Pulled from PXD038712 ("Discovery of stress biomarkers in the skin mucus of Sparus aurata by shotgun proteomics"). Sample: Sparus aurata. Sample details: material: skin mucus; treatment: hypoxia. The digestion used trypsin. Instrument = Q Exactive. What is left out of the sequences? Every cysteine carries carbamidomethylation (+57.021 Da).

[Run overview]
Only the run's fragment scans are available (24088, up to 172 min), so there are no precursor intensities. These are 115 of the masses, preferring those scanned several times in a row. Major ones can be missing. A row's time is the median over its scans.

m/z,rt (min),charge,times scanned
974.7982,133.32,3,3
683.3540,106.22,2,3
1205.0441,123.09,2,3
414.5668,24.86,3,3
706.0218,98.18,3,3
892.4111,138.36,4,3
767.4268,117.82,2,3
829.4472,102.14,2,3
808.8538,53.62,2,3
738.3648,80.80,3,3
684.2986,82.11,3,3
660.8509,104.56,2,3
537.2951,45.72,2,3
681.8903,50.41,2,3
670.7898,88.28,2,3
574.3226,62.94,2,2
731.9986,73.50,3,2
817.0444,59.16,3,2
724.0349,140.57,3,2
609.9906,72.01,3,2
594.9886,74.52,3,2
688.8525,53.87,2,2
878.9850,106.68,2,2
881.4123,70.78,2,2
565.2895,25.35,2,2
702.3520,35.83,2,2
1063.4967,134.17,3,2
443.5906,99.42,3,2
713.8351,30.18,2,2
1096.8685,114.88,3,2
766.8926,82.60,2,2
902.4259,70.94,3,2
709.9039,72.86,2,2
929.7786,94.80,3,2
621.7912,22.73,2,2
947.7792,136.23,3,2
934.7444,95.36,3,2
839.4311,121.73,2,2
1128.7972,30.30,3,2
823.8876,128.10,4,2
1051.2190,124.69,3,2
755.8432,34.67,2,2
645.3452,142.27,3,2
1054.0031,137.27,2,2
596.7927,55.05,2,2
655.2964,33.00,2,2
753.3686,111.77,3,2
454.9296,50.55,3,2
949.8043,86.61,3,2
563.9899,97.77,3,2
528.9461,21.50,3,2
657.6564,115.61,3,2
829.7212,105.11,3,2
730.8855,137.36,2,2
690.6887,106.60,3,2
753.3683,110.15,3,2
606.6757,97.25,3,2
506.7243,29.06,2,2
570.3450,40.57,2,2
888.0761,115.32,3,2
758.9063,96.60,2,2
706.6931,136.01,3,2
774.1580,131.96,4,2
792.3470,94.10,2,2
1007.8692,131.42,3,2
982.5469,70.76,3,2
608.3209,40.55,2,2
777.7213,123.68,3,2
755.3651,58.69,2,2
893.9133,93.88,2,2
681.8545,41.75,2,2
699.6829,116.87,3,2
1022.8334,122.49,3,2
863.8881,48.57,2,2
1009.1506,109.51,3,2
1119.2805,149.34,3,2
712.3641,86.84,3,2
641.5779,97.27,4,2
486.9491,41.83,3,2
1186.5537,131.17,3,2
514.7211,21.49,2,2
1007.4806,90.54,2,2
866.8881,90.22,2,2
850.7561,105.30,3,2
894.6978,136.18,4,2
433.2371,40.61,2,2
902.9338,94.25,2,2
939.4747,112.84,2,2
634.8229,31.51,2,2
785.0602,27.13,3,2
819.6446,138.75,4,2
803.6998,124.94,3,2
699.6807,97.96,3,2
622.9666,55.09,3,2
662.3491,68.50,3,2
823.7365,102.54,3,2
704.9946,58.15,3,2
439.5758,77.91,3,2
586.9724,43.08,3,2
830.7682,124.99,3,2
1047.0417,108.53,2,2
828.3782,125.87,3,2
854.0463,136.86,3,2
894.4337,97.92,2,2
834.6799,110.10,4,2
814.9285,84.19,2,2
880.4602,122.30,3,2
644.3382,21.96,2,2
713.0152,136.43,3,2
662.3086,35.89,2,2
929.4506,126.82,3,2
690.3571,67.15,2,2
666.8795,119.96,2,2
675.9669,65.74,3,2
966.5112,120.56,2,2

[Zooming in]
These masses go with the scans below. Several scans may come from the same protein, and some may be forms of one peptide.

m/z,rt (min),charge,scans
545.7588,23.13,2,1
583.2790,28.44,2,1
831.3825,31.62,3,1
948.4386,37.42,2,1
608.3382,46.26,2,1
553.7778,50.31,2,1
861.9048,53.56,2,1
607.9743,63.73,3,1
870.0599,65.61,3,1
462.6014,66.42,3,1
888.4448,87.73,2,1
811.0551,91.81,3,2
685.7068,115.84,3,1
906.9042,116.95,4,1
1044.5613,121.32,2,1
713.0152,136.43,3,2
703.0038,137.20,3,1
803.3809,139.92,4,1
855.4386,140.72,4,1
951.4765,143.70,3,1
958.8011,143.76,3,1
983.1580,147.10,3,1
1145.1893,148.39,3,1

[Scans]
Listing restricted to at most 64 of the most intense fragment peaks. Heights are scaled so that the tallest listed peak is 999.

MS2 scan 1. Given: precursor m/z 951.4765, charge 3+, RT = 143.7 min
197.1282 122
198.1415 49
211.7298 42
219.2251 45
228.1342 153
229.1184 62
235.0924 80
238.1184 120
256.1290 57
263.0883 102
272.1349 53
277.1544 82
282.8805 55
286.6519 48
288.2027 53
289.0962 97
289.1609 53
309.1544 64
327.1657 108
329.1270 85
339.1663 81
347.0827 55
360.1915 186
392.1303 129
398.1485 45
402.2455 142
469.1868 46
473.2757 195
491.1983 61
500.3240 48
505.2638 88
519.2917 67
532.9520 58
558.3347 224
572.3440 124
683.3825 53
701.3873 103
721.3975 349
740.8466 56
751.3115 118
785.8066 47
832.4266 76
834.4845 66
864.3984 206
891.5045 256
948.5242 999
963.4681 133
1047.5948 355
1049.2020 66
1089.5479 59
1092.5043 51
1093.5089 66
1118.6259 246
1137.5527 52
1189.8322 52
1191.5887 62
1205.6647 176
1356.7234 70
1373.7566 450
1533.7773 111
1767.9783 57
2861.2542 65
First choice: MMEPVYLVEVQCPASAVGGIYGVLNR 0.99
From: Elongation factor 2 (EEF2, A0A671UK57)
Interpreted peaks: 948.52 -> y9; 1373.76 -> y14; 1047.59 -> y10; 721.40 -> y6; 891.50 -> y8; 1118.63 -> y11; 558.33 -> y5; 864.40 -> b7; 473.28 -> int PVYL; 360.19 -> int PVY; 1205.66 -> y12; 228.13 -> int VQ; 402.25 -> y3; 963.47 -> b8; 392.13 -> b3; 572.34 -> int PVYLV; 197.13 -> int PV; 238.12 -> int PAS-H2O; 751.31 -> b6; 1533.78 -> y15; 327.17 -> int PASA; 701.39 -> int PVYLVE; 263.09 -> b2; 289.10 -> int QC; 505.26 -> int YLVE; 329.13 -> int CPA; 277.15 -> int YL; 235.09 -> a2; 1356.72 -> y14-NH3; 834.48 -> y7; 1093.51 -> b9 iso1; 229.12 -> int VE; 1191.59 -> b10; 256.13 -> int PAS; 289.16 -> y2; 272.13 -> y2-NH3; 1092.50 -> b9

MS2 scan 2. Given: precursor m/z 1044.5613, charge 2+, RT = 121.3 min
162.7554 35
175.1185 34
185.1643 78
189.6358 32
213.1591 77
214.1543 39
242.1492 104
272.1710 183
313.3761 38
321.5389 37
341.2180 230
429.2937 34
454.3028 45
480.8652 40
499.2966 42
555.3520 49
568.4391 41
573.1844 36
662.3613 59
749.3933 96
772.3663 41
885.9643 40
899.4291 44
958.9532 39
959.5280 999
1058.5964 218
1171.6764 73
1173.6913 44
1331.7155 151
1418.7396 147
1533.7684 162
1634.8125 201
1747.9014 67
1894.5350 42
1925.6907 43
First choice: VLQLTDSCIVPISYQVPR 0.99
From: Coronin (CORO7, A0A671Y994)
Interpreted peaks: 959.53 -> y8; 341.22 -> b3; 1058.60 -> y9; 1634.81 -> y14; 272.17 -> y2; 1533.77 -> y13; 1331.72 -> y11; 1418.74 -> y12; 242.15 -> int LQ; 749.39 -> y6; 185.16 -> a2; 213.16 -> b2; 1171.68 -> y10; 1747.90 -> y15; 662.36 -> y5; 555.35 -> b5; 454.30 -> b4; 899.43 -> b8-H2O; 499.30 -> y4; 214.15 -> int LQ-CO; 175.12 -> y1

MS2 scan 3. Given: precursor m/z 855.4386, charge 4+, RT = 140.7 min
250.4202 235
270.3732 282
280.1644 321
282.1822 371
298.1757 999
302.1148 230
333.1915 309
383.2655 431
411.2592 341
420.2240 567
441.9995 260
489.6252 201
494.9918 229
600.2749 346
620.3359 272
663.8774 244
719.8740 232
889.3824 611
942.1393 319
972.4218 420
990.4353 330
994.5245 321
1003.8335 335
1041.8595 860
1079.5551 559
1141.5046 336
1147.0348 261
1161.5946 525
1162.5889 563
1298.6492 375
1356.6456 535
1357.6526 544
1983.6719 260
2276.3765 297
First choice: SPLLWDTSRQDAPLAVLEQHGDQLQSLSWK 0.60
From: Coronin (CORO7, A0A671Y994), if the peptide is right
Interpreted peaks: 298.18 -> b3; 420.22 -> y3; 1162.59 -> y10 iso1; 1161.59 -> y10; 383.27 -> a4; 1298.65 -> y11; 282.18 -> int APL; 411.26 -> b4; 280.16 -> b3-H2O; 333.19 -> y2; 620.34 -> y5

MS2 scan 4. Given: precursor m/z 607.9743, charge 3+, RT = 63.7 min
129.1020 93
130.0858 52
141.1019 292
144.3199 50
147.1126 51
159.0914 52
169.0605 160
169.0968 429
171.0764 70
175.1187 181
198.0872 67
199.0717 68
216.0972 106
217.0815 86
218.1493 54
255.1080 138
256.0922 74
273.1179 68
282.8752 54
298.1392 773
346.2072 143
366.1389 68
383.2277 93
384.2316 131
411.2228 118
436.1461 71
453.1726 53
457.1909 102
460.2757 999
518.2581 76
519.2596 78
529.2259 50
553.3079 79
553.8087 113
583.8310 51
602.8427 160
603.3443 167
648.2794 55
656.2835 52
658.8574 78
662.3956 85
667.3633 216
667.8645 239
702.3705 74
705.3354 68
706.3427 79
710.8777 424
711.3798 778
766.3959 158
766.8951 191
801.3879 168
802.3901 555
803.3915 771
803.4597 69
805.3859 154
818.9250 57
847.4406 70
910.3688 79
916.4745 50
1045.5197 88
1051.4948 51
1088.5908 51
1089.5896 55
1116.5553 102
First choice: EGSQSEVADTRLFQVR 0.90
From: Gelsolin (GSN, A0A671U3D8)
Interpreted peaks: 460.28 -> y7++; 710.88 -> y12++; 667.86 -> y11++ iso1; 667.36 -> y11++; 766.90 -> y13-NH3++ iso1; 175.12 -> y1; 603.34 -> y10++ iso1; 169.06 -> b2-H2O; 602.84 -> y10++; 766.40 -> y13-NH3++; 255.11 -> int GSQ-H2O; 384.23 -> y3-H2O; 662.40 -> y5; 553.31 -> y9++; 256.09 -> b3-H2O; 702.37 -> y12-NH3++; 273.12 -> int GSQ; 1089.59 -> y9-NH3 iso1; 1088.59 -> y9-NH3

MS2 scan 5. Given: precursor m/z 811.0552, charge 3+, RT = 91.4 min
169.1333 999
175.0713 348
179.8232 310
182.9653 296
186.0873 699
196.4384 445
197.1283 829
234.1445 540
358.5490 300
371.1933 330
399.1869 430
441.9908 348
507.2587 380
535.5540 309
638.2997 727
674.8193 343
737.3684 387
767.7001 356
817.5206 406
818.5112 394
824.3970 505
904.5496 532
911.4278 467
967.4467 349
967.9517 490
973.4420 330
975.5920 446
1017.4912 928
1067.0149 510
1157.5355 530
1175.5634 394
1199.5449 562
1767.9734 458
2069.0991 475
First choice: SDPVVSYRETVSAESSVMCLSK 0.90
From: Elongation factor 2 (EEF2, A0A671UK57)
Interpreted peaks: 638.30 -> y5; 234.14 -> y2; 824.40 -> y7; 967.95 -> y17++ iso1; 911.43 -> y8; 399.19 -> b4; 737.37 -> y6; 507.26 -> y4; 967.45 -> y17++; 175.07 -> a2; 371.19 -> a4

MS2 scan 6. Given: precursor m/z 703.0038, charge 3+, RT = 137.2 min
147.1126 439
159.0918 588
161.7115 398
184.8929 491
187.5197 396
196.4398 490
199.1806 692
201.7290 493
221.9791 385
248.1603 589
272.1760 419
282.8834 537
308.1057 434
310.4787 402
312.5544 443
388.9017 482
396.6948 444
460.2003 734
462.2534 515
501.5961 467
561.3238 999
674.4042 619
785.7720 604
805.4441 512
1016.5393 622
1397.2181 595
First choice: IWCFGPDGTGPNMLVDVTK 0.90
From: Elongation factor 2 (EEF2, A0A671UK57)
Interpreted peaks: 561.32 -> y5; 460.20 -> b3; 1016.54 -> y9; 674.40 -> y6; 248.16 -> y2; 159.09 -> immonium W; 462.25 -> y4; 805.44 -> y7; 147.11 -> y1; 308.11 -> int CF; 272.18 -> a2

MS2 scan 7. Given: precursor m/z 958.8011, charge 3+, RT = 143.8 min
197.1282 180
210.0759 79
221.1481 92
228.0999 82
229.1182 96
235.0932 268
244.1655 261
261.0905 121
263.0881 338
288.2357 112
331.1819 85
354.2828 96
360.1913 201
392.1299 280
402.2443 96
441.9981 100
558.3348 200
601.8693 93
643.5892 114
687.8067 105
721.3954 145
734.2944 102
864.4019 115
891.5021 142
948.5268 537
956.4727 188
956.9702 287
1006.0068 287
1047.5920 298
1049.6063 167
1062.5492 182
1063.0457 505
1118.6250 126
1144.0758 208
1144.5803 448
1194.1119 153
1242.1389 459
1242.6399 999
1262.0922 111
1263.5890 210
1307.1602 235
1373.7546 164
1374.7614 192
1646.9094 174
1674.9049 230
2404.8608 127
Relative to scan 1, the neutral mass is about 21.97 Da heavier. Shared peaks include scan 1's y3, y5, y6, y8, y9, y10, y11 and y14.
First choice: MMEPVYLVEVQCPASAVGGIYGVLNR plus a sodium ion in place of a proton (+21.982 Da), site not determined 0.90
From: Elongation factor 2 (EEF2, A0A671UK57)
Interpreted peaks: 1242.64 -> y23++ iso1; 948.53 -> y9; 1242.14 -> y23++; 1144.58 -> y21++ iso1; 263.09 -> b2; 1047.59 -> y10; 956.97 -> y18++ iso1; 1006.01 -> y19++; 392.13 -> b3; 235.09 -> a2; 1144.08 -> y21++; 360.19 -> int PVY; 558.33 -> y5; 1374.76 -> y14 iso1; 956.47 -> y18++; 1062.55 -> y20++; 197.13 -> int PV; 1373.75 -> y14; 721.40 -> y6; 891.50 -> y8; 1118.63 -> y11; 261.09 -> int ME; 864.40 -> b7; 402.24 -> y3

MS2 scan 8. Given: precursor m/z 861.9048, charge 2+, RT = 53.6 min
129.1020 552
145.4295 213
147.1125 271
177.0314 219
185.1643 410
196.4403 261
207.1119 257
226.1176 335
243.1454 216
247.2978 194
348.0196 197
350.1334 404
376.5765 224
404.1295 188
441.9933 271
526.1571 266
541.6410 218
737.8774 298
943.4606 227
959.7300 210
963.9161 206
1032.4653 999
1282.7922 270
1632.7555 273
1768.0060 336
First choice: none found

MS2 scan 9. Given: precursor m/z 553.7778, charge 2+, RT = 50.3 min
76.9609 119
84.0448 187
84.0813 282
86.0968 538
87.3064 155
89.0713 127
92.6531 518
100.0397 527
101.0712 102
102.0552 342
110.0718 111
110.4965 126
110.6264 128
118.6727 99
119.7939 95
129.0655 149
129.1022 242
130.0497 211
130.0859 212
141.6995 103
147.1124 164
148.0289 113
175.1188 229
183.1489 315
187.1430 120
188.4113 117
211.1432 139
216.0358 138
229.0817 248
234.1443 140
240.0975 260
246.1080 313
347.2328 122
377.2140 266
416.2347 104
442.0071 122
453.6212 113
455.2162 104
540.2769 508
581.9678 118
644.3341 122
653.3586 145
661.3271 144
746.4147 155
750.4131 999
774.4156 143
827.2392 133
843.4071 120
First choice: (ac)-GEQPIYTTR 0.99
From: Homer scaffold protein 2 (HOMER2, A0A671Y710)
Interpreted peaks: 750.41 -> y6; 86.10 -> immonium L/I; 100.04 -> b1; 540.28 -> y4; 102.06 -> immonium E; 377.21 -> y3; 229.08 -> b2; 175.12 -> y1; 84.04 -> immonium E-H2O; 653.36 -> y5; 101.07 -> immonium Q

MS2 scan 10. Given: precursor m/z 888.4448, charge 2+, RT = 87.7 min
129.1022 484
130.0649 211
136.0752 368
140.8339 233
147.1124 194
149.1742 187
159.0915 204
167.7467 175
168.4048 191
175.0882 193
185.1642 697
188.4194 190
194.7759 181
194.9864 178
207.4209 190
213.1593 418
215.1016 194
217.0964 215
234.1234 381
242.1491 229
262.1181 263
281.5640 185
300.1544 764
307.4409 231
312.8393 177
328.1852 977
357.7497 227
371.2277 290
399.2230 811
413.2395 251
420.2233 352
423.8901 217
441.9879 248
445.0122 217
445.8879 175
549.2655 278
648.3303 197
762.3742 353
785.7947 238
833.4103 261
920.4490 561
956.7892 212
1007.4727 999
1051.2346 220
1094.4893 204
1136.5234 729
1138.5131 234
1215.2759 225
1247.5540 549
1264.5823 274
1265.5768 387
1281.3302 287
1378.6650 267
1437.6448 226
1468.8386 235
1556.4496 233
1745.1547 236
First choice: LVDALQESSANVESWK 0.99
From: Homer scaffold protein 2 (HOMER2, A0A671Y710)
Interpreted peaks: 1007.47 -> y9; 328.19 -> b3; 399.22 -> b4; 300.15 -> int DAL; 1136.52 -> y10; 185.16 -> a2; 920.45 -> y8; 1247.55 -> y11-NH3; 129.10 -> y1-H2O; 213.16 -> b2; 1265.58 -> y11 iso1; 762.37 -> y6; 420.22 -> y3; 371.23 -> a4; 549.27 -> y4; 1264.58 -> y11; 833.41 -> y7; 242.15 -> int LQ; 159.09 -> immonium W; 648.33 -> y5; 215.10 -> int VD; 147.11 -> y1

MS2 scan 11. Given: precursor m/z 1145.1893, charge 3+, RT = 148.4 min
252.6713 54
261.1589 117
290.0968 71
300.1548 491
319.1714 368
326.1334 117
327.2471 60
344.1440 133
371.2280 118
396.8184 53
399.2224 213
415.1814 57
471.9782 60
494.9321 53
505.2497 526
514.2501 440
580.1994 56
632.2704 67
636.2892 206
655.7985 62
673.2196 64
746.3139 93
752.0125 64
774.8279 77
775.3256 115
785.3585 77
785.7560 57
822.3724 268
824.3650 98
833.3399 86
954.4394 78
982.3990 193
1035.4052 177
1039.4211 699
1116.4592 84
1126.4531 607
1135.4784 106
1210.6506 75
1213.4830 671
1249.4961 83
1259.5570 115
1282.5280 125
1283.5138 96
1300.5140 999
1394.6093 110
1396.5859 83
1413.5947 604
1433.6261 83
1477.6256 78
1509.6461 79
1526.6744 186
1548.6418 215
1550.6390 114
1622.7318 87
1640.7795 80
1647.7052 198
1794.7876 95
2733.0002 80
First choice: AVEVDPSSSCLNSSDVFLLLSSSGCWMWSGR 0.99
From: Gelsolin (GSN, A0A671U3D8)
Interpreted peaks: 1300.51 -> y11; 1039.42 -> y8; 1213.48 -> y10; 1126.45 -> y9; 1413.59 -> y12; 505.25 -> y4; 300.15 -> b3; 514.25 -> b5; 319.17 -> y3; 822.37 -> y6; 1548.64 -> b15; 399.22 -> b4; 636.29 -> y5; 1647.71 -> b16; 982.40 -> y7; 1526.67 -> y13; 344.14 -> int EVD; 371.23 -> a4; 326.13 -> int EVD-H2O; 261.16 -> int FL; 1259.56 -> b12; 1794.79 -> b17; 1622.73 -> y14-NH3; 1433.63 -> b14; 1396.59 -> y12-NH3; 1509.65 -> y13-NH3; 785.36 -> b8; 290.10 -> int SSD; 632.27 -> int PSSSCL

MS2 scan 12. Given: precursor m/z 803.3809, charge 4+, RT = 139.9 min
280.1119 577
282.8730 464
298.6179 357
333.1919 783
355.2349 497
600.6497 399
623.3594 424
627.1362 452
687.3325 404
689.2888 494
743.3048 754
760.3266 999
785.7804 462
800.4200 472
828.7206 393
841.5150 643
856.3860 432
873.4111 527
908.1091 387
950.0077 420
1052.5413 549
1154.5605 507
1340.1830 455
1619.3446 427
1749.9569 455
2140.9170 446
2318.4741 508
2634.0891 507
First choice: NPFSQDALQSSECFILDNGANGHIYVWK 0.60
From: Gelsolin (GSN, A0A671U3D8), if the peptide is right
Interpreted peaks: 760.33 -> b7; 333.19 -> y2; 743.30 -> b7-NH3; 873.41 -> b8; 689.29 -> b6; 800.42 -> y14++; 856.39 -> b8-NH3; 687.33 -> y12++

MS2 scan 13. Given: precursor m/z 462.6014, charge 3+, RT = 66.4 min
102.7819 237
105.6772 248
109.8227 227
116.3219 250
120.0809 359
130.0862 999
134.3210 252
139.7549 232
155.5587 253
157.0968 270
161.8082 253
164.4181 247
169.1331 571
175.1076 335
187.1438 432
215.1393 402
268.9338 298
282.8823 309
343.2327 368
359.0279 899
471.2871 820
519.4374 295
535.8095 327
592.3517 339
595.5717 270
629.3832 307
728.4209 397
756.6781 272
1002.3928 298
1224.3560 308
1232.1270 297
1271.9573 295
First choice: TTIEPVAFRVPR 0.90
From: Coronin (CORO7, A0A671Y994)
Interpreted peaks: 471.29 -> y8++; 728.42 -> y6-NH3; 120.08 -> immonium F; 592.35 -> y10++; 175.11 -> a2; 535.81 -> y9++

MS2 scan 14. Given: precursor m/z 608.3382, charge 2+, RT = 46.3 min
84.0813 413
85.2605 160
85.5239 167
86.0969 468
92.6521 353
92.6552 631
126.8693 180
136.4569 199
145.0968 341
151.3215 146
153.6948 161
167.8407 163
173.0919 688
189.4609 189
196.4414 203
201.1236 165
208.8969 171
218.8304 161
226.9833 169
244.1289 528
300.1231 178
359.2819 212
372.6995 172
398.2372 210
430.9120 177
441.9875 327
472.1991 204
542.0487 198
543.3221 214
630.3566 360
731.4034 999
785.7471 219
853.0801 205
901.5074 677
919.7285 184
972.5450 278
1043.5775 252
First choice: TAAAGITSGLPTR 0.99
From: Apple domain-containing protein (LOC115576978, A0A671U255)
Interpreted peaks: 731.40 -> y7; 173.09 -> b2; 901.51 -> y9; 244.13 -> b3; 86.10 -> immonium L/I; 630.36 -> y6; 145.10 -> a2; 972.55 -> y10; 1043.58 -> y11; 543.32 -> y5

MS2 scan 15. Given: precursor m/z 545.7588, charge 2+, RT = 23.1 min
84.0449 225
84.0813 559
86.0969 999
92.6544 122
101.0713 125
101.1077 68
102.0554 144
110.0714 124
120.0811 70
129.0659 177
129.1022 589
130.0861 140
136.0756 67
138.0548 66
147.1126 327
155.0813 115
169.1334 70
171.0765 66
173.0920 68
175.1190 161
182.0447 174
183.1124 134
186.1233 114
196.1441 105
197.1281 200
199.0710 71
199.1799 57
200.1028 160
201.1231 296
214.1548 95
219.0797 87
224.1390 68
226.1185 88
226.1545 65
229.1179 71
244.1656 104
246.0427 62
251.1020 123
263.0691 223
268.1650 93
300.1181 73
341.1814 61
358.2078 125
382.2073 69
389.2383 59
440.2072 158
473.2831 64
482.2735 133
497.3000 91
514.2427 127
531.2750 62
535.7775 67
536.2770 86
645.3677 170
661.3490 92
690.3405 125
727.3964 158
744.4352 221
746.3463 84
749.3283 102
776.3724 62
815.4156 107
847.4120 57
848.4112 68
First choice: DM(ox)TPVSEAPK 0.90
From: Coronin (CORO7, A0A671Y994)
Interpreted peaks: 129.10 -> y1-H2O; 84.08 -> immonium K-NH3; 147.11 -> y1; 84.04 -> immonium E-H2O; 263.07 -> b2; 727.40 -> y7; 102.06 -> immonium E; 130.09 -> y1-NH3; 244.17 -> y2; 300.12 -> b3-CH4SO; 199.07 -> b2-CH4SO; 101.11 -> immonium K; 226.15 -> y2-H2O; 531.28 -> y5

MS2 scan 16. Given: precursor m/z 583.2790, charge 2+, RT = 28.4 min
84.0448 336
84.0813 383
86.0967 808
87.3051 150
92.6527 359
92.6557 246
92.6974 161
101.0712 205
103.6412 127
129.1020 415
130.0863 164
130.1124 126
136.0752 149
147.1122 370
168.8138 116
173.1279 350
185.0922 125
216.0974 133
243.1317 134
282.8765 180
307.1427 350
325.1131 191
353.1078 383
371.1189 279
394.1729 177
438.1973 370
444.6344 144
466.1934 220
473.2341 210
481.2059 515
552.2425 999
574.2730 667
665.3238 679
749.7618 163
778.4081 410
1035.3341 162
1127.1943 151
First choice: QDGSLLASSCK 0.99
From: Coronin (CORO7, A0A671Y994)
Interpreted peaks: 552.24 -> y5; 86.10 -> immonium L/I; 665.32 -> y6; 574.27 -> precursor-H2O++; 481.21 -> y4; 129.10 -> y1-H2O; 778.41 -> y7; 84.08 -> immonium K-NH3; 147.11 -> y1; 307.14 -> y2; 84.04 -> immonium Q-NH3; 371.12 -> b4-NH3; 101.07 -> a1; 394.17 -> y3; 130.09 -> y1-NH3; 216.10 -> a2

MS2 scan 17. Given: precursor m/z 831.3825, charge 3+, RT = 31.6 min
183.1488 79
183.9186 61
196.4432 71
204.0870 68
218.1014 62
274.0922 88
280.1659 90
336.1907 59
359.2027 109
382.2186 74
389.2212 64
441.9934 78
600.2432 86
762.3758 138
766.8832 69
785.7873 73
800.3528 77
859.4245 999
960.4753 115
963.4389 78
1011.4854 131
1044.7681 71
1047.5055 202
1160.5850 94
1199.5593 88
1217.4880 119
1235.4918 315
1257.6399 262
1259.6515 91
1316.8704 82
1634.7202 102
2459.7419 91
First choice: EDPARGCSTSSSPLSTPSSSAAPSR 0.90
From: Coronin (CORO7, A0A671Y994)
Interpreted peaks: 859.42 -> y9; 1235.49 -> b12; 1257.64 -> y13; 1047.51 -> y11; 762.38 -> y8; 1217.49 -> b12-H2O; 960.48 -> y10; 359.20 -> y3; 1160.59 -> y12; 382.22 -> int PARG

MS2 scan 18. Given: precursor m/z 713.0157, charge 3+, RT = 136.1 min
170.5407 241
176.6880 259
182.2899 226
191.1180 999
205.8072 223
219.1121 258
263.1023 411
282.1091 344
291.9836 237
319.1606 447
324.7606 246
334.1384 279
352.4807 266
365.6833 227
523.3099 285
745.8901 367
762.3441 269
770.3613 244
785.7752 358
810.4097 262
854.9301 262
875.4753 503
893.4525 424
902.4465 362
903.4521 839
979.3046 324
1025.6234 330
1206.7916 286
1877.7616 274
First choice: AFDPSMPSTMRELLELGDK 0.60
From: Fumarylacetoacetate hydrolase domain containing 2A (FAHD2A, A0A671U587), if the peptide is right
Interpreted peaks: 191.12 -> a2; 319.16 -> y3; 893.45 -> y16-H2O++; 902.45 -> y16++; 334.14 -> b3; 810.41 -> y14++; 219.11 -> b2

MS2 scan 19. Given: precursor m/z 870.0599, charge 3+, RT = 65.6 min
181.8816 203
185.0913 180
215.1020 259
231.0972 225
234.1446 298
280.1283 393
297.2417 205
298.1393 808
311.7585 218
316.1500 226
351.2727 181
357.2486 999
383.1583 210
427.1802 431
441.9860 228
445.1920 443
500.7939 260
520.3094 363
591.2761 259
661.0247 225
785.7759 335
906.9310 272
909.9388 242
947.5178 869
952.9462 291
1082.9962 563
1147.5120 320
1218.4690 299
First choice: (ac)-ATTEMESGSSDHGTLDPDSKYPLK 0.90
From: Density-regulated protein (DENR, A0A671UNI0)
Interpreted peaks: 357.25 -> y3; 947.52 -> y8; 298.14 -> b3-H2O; 445.19 -> b4; 427.18 -> b4-H2O; 520.31 -> y4; 215.10 -> b2; 591.28 -> int PDSKY; 316.15 -> b3; 231.10 -> int TE

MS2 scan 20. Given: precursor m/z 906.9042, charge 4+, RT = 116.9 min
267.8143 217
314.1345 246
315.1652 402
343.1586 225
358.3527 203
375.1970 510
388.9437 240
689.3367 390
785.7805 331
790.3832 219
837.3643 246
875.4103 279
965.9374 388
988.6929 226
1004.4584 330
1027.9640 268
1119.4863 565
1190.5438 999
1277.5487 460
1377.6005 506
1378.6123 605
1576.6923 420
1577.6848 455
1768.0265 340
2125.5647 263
First choice: KGSGQEFHDDLYPDTVGTTPAMSADEWWQGGNK 0.90
From: Coronin (CORO7, A0A671Y994)
Interpreted peaks: 1190.54 -> y10; 1378.61 -> b12 iso1; 1119.49 -> y9; 375.20 -> y4; 1377.60 -> b12; 1277.55 -> y11; 1577.68 -> y14 iso1; 1576.69 -> y14; 689.34 -> y6; 965.94 -> b18-NH3++; 1004.46 -> y8; 875.41 -> y7; 314.13 -> int PDT; 837.36 -> b15-NH3++

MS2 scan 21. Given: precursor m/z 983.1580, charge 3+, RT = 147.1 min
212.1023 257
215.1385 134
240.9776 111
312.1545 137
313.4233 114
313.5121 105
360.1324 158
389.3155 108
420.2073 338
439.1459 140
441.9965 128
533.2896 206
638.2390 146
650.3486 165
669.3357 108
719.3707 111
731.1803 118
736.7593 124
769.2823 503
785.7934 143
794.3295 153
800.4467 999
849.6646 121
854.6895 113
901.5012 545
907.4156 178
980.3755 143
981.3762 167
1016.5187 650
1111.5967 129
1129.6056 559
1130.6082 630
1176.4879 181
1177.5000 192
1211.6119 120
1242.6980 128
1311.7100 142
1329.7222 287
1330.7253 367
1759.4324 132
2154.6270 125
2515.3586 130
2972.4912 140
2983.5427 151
First choice: FMCAQMPNPVLESISIIDTPGILSGEK 0.99
From: EH domain-containing protein 1 (EHD1, A0A671WGY5)
Interpreted peaks: 800.45 -> y8; 1016.52 -> y10; 1130.61 -> y11 iso1; 1129.61 -> y11; 901.50 -> y9; 769.28 -> b6; 1330.73 -> y13 iso1; 420.21 -> y4; 1329.72 -> y13; 212.10 -> int PN; 533.29 -> y5; 1177.50 -> b10 iso1; 1176.49 -> b10; 981.38 -> b8 iso1; 650.35 -> int PNPVLE; 360.13 -> int CAQ; 638.24 -> b5; 980.38 -> b8; 1311.71 -> y13-H2O; 439.15 -> b3; 1111.60 -> y11-H2O; 1242.70 -> y12

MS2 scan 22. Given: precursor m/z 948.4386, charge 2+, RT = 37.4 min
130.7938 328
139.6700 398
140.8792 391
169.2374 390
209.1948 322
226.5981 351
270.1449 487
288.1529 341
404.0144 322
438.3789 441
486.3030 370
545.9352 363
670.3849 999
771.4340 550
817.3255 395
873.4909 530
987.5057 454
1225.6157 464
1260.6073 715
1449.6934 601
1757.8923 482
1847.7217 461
First choice: TSVCSTGSEDTTPSPITR 0.90
From: SAM and SH3 domain containing 3 (SASH3, A0A671W359)
Interpreted peaks: 670.38 -> y6; 1260.61 -> y12; 771.43 -> y7; 270.14 -> b3-H2O; 987.51 -> y9; 486.30 -> y4; 288.15 -> b3

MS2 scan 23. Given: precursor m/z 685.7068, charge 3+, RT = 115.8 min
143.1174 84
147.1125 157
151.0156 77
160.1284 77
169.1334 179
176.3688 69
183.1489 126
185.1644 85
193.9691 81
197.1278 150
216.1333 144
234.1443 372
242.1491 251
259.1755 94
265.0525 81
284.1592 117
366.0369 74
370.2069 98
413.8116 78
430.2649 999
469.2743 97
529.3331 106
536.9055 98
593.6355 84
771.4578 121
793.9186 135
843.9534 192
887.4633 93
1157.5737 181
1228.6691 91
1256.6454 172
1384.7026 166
First choice: AGLQVWRVENMELVPVSK 0.90
From: Gelsolin (GSN, A0A671U3D8)
Interpreted peaks: 430.26 -> y4; 234.14 -> y2; 242.15 -> b3; 169.13 -> int VP-CO; 147.11 -> y1; 197.13 -> int VP; 216.13 -> y2-H2O; 793.92 -> y13++; 771.46 -> y7; 284.16 -> int PVS; 529.33 -> y5; 370.21 -> b4; 469.27 -> b5

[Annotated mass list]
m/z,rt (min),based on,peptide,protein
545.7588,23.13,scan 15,DM(ox)TPVSEAPK,CORO7
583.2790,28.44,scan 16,QDGSLLASSCK,CORO7
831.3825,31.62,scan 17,EDPARGCSTSSSPLSTPSSSAAPSR,CORO7
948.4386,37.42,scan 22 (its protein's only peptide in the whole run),TSVCSTGSEDTTPSPITR,SASH3 (rests on one peptide)
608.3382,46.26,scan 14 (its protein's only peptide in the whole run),TAAAGITSGLPTR,Apple domain-containing protein (A0A671U255) (rests on one peptide)
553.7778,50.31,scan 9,(ac)-GEQPIYTTR,HOMER2
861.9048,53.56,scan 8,not assigned,-
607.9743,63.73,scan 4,EGSQSEVADTRLFQVR,GSN
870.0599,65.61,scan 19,(ac)-ATTEMESGSSDHGTLDPDSKYPLK,DENR
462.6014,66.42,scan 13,TTIEPVAFRVPR,CORO7
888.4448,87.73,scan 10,LVDALQESSANVESWK,HOMER2
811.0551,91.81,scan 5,SDPVVSYRETVSAESSVMCLSK,EEF2
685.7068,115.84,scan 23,AGLQVWRVENMELVPVSK,GSN
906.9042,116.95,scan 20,KGSGQEFHDDLYPDTVGTTPAMSADEWWQGGNK,CORO7
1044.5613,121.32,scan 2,VLQLTDSCIVPISYQVPR,CORO7
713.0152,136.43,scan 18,AFDPSMPSTMRELLELGDK (uncertain),"FAHD2A, if the peptide is right"
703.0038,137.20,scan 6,IWCFGPDGTGPNMLVDVTK,EEF2
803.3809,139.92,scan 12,NPFSQDALQSSECFILDNGANGHIYVWK (uncertain),"GSN, if the peptide is right"
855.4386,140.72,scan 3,SPLLWDTSRQDAPLAVLEQHGDQLQSLSWK (uncertain),"CORO7, if the peptide is right"
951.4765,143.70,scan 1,MMEPVYLVEVQCPASAVGGIYGVLNR,EEF2
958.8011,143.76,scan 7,MMEPVYLVEVQCPASAVGGIYGVLNR with a sodium ion in place of a proton (+21.982 Da); the site is not settled,EEF2
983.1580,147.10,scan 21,FMCAQMPNPVLESISIIDTPGILSGEK,EHD1
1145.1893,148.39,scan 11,AVEVDPSSSCLNSSDVFLLLSSSGCWMWSGR,GSN

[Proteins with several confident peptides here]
- Scans 1, 5, 6 and 7: 3 peptides of Elongation factor 2 (EEF2, A0A671UK57). These scans cover residues 575-596, 651-669 and 742-767 of its 860 residues.
- Scans 2, 13, 15, 16, 17 and 20: 6 peptides of Coronin (CORO7, A0A671Y994). These scans cover residues 181-191, 332-382, 418-442, 810-821 and 865-874 of its 930 residues. Scan 3 may belong here too.
- Scans 4, 11 and 23: 3 peptides of Gelsolin (GSN, A0A671U3D8). These scans cover residues 67-84, 559-574 and 583-613 of its 784 residues. Scan 12 may belong here too.
- Scans 9 and 10: 2 peptides of Homer scaffold protein 2 (HOMER2, A0A671Y710). These scans cover residues 2-10 and 209-224 of its 366 residues.